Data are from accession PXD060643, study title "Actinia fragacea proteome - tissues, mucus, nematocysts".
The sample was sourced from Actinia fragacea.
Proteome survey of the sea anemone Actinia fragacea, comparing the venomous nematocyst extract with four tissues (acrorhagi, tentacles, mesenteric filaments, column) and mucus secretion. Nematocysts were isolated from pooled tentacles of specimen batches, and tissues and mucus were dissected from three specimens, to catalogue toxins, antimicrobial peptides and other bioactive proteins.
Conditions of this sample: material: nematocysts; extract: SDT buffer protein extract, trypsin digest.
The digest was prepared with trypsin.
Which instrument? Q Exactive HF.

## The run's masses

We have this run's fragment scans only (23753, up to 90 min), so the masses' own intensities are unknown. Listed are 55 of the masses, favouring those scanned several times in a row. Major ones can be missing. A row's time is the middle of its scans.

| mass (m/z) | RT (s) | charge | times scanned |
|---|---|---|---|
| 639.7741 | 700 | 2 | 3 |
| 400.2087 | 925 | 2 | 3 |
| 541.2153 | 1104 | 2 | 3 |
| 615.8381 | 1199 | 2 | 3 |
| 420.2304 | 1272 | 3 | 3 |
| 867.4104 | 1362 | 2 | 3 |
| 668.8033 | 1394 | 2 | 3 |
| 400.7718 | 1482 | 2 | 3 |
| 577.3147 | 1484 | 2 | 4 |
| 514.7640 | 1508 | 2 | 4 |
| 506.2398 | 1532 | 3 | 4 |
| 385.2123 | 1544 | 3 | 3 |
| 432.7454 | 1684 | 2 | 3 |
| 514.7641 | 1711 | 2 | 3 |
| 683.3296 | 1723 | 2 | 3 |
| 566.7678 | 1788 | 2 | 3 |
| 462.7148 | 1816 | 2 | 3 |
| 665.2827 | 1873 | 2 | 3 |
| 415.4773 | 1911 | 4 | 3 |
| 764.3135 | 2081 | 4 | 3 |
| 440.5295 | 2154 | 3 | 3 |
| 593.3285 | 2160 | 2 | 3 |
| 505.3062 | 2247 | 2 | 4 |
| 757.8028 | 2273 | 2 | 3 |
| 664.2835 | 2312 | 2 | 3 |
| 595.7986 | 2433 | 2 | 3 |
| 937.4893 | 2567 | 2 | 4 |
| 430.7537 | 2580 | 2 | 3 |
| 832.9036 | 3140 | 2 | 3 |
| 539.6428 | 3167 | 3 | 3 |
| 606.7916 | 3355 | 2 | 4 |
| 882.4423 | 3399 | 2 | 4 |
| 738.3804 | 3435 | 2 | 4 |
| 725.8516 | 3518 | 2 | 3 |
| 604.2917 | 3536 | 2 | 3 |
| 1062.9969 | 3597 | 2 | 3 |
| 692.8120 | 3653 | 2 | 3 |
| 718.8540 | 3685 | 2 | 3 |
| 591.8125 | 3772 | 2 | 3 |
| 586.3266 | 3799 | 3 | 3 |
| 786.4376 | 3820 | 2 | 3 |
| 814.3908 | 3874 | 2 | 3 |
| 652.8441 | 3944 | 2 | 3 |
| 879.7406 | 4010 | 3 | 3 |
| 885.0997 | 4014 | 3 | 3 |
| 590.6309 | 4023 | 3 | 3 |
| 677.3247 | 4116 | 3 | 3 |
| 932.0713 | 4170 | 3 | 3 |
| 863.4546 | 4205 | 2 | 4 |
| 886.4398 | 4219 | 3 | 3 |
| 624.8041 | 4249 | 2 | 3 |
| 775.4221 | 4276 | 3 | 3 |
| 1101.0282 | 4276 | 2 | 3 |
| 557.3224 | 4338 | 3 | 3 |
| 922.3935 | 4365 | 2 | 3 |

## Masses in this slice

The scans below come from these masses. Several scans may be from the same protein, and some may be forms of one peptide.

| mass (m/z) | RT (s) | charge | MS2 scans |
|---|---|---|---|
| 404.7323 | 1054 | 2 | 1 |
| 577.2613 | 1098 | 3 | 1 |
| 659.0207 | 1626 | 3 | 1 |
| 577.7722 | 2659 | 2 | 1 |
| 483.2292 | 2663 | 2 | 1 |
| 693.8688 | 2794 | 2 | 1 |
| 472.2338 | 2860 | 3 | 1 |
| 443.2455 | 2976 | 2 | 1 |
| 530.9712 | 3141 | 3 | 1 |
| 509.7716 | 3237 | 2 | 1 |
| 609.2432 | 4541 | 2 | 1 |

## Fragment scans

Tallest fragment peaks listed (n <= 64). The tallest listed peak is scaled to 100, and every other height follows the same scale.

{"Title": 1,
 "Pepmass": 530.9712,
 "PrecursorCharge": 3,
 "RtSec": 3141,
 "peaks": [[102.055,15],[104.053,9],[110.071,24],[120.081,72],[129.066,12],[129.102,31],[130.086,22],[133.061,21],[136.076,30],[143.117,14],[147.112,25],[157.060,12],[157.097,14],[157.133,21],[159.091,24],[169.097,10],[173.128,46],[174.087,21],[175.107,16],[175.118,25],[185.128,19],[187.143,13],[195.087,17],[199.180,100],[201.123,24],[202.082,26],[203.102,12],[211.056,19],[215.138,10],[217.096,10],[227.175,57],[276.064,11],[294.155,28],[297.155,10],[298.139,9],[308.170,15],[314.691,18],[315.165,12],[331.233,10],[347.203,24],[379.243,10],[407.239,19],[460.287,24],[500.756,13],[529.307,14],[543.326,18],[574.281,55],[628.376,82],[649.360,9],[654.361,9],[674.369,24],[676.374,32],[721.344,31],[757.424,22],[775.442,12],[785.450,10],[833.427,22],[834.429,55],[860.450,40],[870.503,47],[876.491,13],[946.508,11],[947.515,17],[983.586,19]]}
Peak labels: none
Best hit: no confident match

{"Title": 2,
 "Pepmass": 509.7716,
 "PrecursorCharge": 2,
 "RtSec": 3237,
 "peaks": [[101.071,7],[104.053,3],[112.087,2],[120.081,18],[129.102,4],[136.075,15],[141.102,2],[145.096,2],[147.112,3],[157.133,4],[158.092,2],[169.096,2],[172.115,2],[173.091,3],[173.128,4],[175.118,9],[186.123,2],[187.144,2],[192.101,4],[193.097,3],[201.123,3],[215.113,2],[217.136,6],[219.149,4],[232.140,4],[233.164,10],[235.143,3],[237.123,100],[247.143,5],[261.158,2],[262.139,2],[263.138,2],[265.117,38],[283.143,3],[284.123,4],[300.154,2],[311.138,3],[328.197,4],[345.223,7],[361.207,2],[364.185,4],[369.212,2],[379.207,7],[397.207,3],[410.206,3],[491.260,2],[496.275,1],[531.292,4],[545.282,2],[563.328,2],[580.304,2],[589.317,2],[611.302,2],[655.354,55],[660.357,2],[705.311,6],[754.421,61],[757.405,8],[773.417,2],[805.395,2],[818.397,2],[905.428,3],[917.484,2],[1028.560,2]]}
Peak labels:
112.087	immonium R-NH3
120.081	immonium F
136.075	immonium Y
158.092	y(1)-NH3
175.118	y(1)
215.113	y(2)-NH3
219.149	int VF-CO
232.140	y(2)
235.143	int YV-CO
237.123	a(2)
247.143	int VF
263.138	int YV
265.117	b(2)
283.143	int FY-CO
311.138	int FY
328.197	y(3)-NH3
345.223	y(3)
364.185	b(3)
410.206	int YVF
491.260	y(4)-NH3
655.354	y(5)
754.421	y(6)
917.484	y(7)
Best hit: TYVFYLGR (prob. 99%)
Source protein: Trichohyalin-like (LOC116294146, A0A6P8HY01, Actinia tenebrosa)

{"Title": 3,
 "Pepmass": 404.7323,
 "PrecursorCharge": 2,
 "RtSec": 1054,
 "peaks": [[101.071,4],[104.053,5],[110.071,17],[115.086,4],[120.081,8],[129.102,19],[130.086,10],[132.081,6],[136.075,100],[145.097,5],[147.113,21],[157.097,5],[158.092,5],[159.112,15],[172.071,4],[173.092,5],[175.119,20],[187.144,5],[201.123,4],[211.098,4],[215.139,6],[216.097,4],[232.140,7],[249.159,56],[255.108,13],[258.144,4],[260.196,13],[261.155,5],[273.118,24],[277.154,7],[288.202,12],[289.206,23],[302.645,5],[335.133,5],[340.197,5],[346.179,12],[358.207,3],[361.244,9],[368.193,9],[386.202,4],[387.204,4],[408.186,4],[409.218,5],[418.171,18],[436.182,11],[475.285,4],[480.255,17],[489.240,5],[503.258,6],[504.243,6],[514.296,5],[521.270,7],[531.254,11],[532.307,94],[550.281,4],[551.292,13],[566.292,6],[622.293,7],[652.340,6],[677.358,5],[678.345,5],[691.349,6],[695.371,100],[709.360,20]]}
Peak labels:
129.102	y(1)-H2O
130.086	y(1)-NH3
136.075	immonium Y
147.113	y(1)
172.071	int GN
187.144	int TI-CO
215.139	int TI
216.097	int NT
249.159	a(2)
255.108	int GNT-H2O
258.144	y(5)-NH3²⁺
260.196	y(2)
273.118	int GNT
277.154	b(2)
335.133	int YGN
361.244	y(3)
386.202	int GNTI
436.182	int YGNT
475.285	y(4)
514.296	y(5)-H2O
531.254	b(5)-H2O
532.307	y(5)
677.358	y(6)-H2O
678.345	y(6)-NH3
695.371	y(6)
Best hit: IYGNTIK (prob. 98%)
Source protein: Trichohyalin-like (LOC116294146, A0A6P8HY01, Actinia tenebrosa)

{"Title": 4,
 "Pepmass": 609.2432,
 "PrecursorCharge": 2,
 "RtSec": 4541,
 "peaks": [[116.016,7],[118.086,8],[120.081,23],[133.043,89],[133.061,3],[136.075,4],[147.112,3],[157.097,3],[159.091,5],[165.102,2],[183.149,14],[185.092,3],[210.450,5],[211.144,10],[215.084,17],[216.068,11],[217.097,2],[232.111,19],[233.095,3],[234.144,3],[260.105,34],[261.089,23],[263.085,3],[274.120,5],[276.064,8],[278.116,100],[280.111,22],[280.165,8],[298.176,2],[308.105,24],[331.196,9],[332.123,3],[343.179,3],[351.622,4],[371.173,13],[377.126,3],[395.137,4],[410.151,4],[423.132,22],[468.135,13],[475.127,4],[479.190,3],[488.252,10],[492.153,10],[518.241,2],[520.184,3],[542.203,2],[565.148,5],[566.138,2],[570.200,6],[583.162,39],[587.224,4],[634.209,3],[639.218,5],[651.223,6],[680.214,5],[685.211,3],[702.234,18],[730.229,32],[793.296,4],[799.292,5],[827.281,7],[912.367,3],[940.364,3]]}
Peak labels:
118.086	y(1)
120.081	immonium F
133.043	a(1)
183.149	int PI-CO
211.144	int PI
260.105	y(2)-H2O
274.120	int IC[+57.0215]
276.064	int C[+57.0215]D
278.116	y(2)
280.111	a(2)
308.105	b(2)
371.173	int PIC[+57.0215]
423.132	int FC[+57.0215]D
468.135	b(3)
488.252	y(4)
518.241	int FPIC[+57.0215]
520.184	int C[+57.0215]DFP
565.148	b(4)-H2O
570.200	int FC[+57.0215]DF
583.162	b(4)
702.234	a(5)
730.229	b(5)
799.292	a(6)
827.281	b(6)
912.367	a(7)
940.364	b(7)
Best hit: C[+57.0215]FC[+57.0215]DFPIC[+57.0215]V (prob. 99%)
Source protein: Cysteine-rich motor neuron 1 protein-like (LOC116286641, A0A6P8GZY7, Actinia tenebrosa)

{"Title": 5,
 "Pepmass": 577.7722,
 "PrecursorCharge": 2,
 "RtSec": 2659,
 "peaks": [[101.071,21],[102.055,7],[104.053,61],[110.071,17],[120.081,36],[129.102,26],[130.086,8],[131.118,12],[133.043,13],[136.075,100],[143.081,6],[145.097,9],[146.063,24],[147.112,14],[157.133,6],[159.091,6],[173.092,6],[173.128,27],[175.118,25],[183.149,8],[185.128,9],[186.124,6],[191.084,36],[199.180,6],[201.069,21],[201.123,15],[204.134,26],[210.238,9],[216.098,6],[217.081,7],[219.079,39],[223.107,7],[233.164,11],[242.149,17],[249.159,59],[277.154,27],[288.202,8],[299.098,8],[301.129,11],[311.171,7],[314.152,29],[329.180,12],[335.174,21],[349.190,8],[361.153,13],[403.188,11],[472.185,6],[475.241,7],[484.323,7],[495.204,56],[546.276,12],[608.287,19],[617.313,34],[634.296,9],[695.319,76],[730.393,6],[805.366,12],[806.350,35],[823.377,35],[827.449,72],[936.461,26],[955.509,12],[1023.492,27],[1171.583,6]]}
Peak labels:
101.071	immonium Q
104.053	immonium M
129.102	y(1)-H2O
130.086	y(1)-NH3
133.043	immonium C(cam)
147.112	y(1)
173.128	int SL-CO
186.124	y(2)-H2O
191.084	a(2)
201.069	b(2)-H2O
201.123	int SL
204.134	y(2)
216.098	int QS
219.079	b(2)
242.149	int LQ
311.171	int SLQ-H2O
314.152	b(3)-H2O
329.180	int SLQ
335.174	y(3)
361.153	int SIC[+57.0215]
403.188	y(7)-H2O²⁺
495.204	y(4)
608.287	y(5)
695.319	y(6)
805.366	y(7)-H2O
806.350	y(7)-NH3
823.377	y(7)
936.461	y(8)
1023.492	y(9)
Best hit: MSLQSIC[+57.0215]MGK (prob. 99%)
Source protein: Trichohyalin-like (LOC116294146, A0A6P8HY01, Actinia tenebrosa)

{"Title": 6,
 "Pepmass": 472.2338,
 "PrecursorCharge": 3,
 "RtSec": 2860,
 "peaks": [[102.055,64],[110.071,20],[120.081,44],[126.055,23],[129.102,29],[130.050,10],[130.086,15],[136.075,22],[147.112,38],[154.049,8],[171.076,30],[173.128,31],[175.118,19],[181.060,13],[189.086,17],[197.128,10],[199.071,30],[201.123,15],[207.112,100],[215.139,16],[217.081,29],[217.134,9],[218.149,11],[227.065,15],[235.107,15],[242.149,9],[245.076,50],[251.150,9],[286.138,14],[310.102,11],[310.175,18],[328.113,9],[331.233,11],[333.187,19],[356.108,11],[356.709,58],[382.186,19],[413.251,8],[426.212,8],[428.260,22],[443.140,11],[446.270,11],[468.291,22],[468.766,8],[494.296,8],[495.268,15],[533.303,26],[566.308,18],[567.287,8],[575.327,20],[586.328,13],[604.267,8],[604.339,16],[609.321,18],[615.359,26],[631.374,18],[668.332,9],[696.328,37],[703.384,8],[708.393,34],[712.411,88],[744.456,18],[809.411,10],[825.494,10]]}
Peak labels:
102.055	a(1)
110.071	immonium H
120.081	immonium F
129.102	y(1)-H2O
130.086	y(1)-NH3
147.112	y(1)
189.086	a(2)
199.071	b(2)-H2O
201.123	y(2)-NH3
217.081	b(2)
218.149	y(2)
328.113	b(3)-H2O
331.233	y(3)
356.709	y(6)²⁺
382.186	int PFH
413.251	y(7)²⁺
443.140	b(4)-H2O
468.291	y(4)
468.766	y(8)-H2O²⁺
495.268	int LPFH
566.308	int PFHLA
615.359	y(5)
712.411	y(6)
825.494	y(7)
Best hit: ESEDELPFHLAK (prob. 99%)
Source protein: UDP-N-acetylglucosamine diphosphorylase (LOC116307866, A0A6P8J369, Actinia tenebrosa)

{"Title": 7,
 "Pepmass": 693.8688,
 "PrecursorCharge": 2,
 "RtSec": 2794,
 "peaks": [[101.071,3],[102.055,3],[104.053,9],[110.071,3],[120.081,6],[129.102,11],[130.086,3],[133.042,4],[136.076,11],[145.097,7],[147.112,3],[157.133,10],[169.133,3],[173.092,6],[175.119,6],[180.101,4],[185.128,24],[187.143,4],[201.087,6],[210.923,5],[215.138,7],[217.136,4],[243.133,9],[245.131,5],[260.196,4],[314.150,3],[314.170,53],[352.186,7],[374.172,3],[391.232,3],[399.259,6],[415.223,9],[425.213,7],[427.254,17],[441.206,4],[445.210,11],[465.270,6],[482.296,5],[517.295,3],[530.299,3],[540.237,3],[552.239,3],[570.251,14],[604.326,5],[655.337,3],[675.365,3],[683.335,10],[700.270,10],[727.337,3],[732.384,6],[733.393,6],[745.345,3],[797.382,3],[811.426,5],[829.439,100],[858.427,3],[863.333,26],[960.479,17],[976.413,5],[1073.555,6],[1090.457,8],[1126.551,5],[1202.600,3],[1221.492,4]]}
Peak labels:
102.055	immonium E
104.053	immonium M
129.102	y(1)-H2O
130.086	y(1)-NH3
147.112	y(1)
157.133	a(2)
173.092	int AE-CO
185.128	b(2)
201.087	int AE
215.138	int EL-CO
217.136	int LM-CO
243.133	int EL
245.131	int LM
260.196	y(2)
314.170	b(3)
374.172	int ELM
399.259	a(4)
415.223	y(9)²⁺
427.254	b(4)
441.206	int PGASGA
445.210	int AELM
517.295	y(5)
604.326	y(6)
675.365	y(7)
732.384	y(8)
811.426	y(9)-H2O
829.439	y(9)
960.479	y(10)
1073.555	y(11)
1202.600	y(12)
Best hit: IAELMPGASGAEIK (prob. 99%)
Source protein: 26S proteasome regulatory subunit 8 (LOC116301837, A0A6P8IJ01, Actinia tenebrosa)

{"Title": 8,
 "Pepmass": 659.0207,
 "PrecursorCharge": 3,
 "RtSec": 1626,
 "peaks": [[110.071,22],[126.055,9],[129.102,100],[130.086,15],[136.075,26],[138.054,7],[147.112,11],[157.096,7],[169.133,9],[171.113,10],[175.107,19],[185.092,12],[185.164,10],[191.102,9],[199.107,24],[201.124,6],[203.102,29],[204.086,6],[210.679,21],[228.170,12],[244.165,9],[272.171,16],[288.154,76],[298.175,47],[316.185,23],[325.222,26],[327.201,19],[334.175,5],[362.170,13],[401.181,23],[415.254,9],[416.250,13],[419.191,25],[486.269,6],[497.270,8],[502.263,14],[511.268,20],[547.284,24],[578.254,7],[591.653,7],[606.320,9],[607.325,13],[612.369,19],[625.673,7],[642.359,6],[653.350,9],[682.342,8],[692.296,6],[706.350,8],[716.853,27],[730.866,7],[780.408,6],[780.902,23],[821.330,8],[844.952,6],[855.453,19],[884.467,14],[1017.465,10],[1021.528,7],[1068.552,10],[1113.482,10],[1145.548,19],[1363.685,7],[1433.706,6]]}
Peak labels:
110.071	immonium H
171.113	int PT-CO
175.107	a(2)
185.092	b(2)-H2O
191.102	y(2)
199.107	int PT
203.102	b(2)
228.170	int VK
288.154	y(3)
298.175	b(3)-H2O
316.185	b(3)
325.222	int VKP
327.201	int KPT
415.254	b(4)
416.250	y(4)
502.263	b(9)-H2O²⁺
511.268	b(9)²⁺
578.254	int PEDHV
591.653	y(16)³⁺
612.369	y(6)
653.350	precursor-NH3³⁺
682.342	b(12)²⁺
692.296	int PEDHVN
716.853	y(13)²⁺
730.866	b(13)²⁺
780.408	b(14)²⁺
780.902	y(14)²⁺
855.453	y(8)
884.467	b(8)
1021.528	b(9)
1363.685	b(12)
Best hit: TTIVKPEDHVNEPVKPTA (prob. 99%)
Source protein: Trichohyalin-like (LOC116294146, A0A6P8HY01, Actinia tenebrosa)

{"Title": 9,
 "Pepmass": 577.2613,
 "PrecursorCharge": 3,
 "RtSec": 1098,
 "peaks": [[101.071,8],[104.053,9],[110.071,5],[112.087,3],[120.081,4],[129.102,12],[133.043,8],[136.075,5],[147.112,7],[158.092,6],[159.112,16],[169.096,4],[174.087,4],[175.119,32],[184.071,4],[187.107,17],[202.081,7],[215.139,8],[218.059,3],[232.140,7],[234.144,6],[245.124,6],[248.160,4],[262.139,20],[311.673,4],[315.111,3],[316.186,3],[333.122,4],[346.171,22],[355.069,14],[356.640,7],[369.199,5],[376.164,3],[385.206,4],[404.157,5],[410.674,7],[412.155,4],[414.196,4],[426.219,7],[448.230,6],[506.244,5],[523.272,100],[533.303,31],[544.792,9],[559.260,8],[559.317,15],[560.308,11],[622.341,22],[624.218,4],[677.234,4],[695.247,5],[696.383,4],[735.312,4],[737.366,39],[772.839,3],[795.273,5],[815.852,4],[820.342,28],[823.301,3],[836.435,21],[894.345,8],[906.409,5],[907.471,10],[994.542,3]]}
Peak labels:
101.071	immonium Q
104.053	immonium M
110.071	immonium H
112.087	immonium R-NH3
133.043	immonium C(cam)
158.092	y(1)-NH3
159.112	a(2)
169.096	b(2)-H2O
175.119	y(1)
187.107	b(2)
218.059	int GC[+57.0215]
232.140	y(2)
262.139	y(5)²⁺
311.673	y(6)²⁺
369.199	y(3)
376.164	a(4)
385.206	int AVDV
404.157	b(4)
414.196	int QAVD
426.219	y(4)
506.244	y(5)-NH3
523.272	y(5)
622.341	y(6)
677.234	b(7)-H2O
695.247	b(7)
735.312	y(14)-NH3²⁺
737.366	y(7)
815.852	y(16)²⁺
823.301	b(8)
836.435	y(8)
894.345	b(9)
907.471	y(9)
Best hit: VSGC[+57.0215]GSM[+15.9949]QAVDVPGHGR (prob. 99%)
Source protein: Trichohyalin-like (LOC116294146, A0A6P8HY01, Actinia tenebrosa)

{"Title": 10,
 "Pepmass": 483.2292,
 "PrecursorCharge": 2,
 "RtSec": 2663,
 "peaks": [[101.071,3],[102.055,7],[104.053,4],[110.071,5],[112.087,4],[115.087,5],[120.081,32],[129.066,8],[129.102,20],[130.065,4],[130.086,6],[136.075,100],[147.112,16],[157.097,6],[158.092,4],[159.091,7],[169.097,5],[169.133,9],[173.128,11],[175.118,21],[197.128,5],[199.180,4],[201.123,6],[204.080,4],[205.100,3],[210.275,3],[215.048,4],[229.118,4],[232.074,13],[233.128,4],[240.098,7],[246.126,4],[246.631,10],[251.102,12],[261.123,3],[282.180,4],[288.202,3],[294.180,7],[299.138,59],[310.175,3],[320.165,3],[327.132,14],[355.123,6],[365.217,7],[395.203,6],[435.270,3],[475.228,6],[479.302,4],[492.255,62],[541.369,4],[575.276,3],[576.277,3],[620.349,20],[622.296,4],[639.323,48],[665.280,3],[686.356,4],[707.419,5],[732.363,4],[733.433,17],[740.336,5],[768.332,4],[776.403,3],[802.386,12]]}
Peak labels:
112.087	immonium R-NH3
120.081	immonium F
136.075	immonium Y
158.092	y(1)-NH3
175.118	y(1)
233.128	int PY-CO
246.631	y(4)²⁺
261.123	int PY
299.138	a(2)
320.165	y(5)²⁺
327.132	b(2)
395.203	y(3)
475.228	y(4)-NH3
492.255	y(4)
622.296	y(5)-NH3
639.323	y(5)
802.386	y(6)
Best hit: YYFPYGR (prob. 99%)
Source protein: Trichohyalin-like (LOC116294146, A0A6P8HY01, Actinia tenebrosa)

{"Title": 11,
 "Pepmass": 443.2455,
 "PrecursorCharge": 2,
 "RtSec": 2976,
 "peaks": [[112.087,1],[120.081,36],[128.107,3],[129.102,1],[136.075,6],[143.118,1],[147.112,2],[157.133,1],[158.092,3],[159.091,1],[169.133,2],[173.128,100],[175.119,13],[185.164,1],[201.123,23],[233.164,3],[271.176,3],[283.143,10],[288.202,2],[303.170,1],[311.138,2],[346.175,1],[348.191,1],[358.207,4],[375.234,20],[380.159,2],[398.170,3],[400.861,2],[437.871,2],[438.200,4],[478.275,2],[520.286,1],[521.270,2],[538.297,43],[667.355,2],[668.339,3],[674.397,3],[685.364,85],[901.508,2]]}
Peak labels:
112.087	immonium R-NH3
120.081	immonium F
136.075	immonium Y
158.092	y(1)-NH3
173.128	a(2)
175.119	y(1)
201.123	b(2)
271.176	y(2)-NH3
283.143	int FY-CO
288.202	y(2)
311.138	int FY
348.191	b(3)
358.207	y(3)-NH3
375.234	y(3)
380.159	int FYS-H2O
398.170	int FYS
520.286	y(4)-H2O
521.270	y(4)-NH3
538.297	y(4)
667.355	y(5)-H2O
668.339	y(5)-NH3
685.364	y(5)
Best hit: SLFYSLR (prob. 99%)
Source protein: Trichohyalin-like (LOC116294146, A0A6P8HY01, Actinia tenebrosa)

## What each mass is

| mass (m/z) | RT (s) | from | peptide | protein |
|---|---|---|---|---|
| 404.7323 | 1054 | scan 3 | IYGNTIK | Trichohyalin-like (A0A6P8HY01) |
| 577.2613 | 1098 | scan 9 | VSGC[+57.0215]GSM[+15.9949]QAVDVPGHGR | Trichohyalin-like (A0A6P8HY01) |
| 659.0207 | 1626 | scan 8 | TTIVKPEDHVNEPVKPTA | Trichohyalin-like (A0A6P8HY01) |
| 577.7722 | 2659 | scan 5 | MSLQSIC[+57.0215]MGK | Trichohyalin-like (A0A6P8HY01) |
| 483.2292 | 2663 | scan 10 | YYFPYGR | Trichohyalin-like (A0A6P8HY01) |
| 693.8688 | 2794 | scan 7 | IAELMPGASGAEIK | 26S proteasome regulatory subunit 8 (A0A6P8IJ01) |
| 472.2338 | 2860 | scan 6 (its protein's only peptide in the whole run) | ESEDELPFHLAK | UDP-N-acetylglucosamine diphosphorylase (A0A6P8J369) (rests on one peptide) |
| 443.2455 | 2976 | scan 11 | SLFYSLR | Trichohyalin-like (A0A6P8HY01) |
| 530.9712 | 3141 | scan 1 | no label | - |
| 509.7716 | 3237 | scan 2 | TYVFYLGR | Trichohyalin-like (A0A6P8HY01) |
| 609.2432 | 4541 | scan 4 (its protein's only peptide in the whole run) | C[+57.0215]FC[+57.0215]DFPIC[+57.0215]V | Cysteine-rich motor neuron 1 protein-like (A0A6P8GZY7) (rests on one peptide) |

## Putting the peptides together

- Scans 2, 3, 5, 8, 9, 10 and 11: 7 peptides of Trichohyalin-like (LOC116294146, A0A6P8HY01, Actinia tenebrosa). These scans cover residues 113-129, 139-148, 177-184, 196-202, 603-609, 1521-1527 and 2374-2391 of its 2391 residues.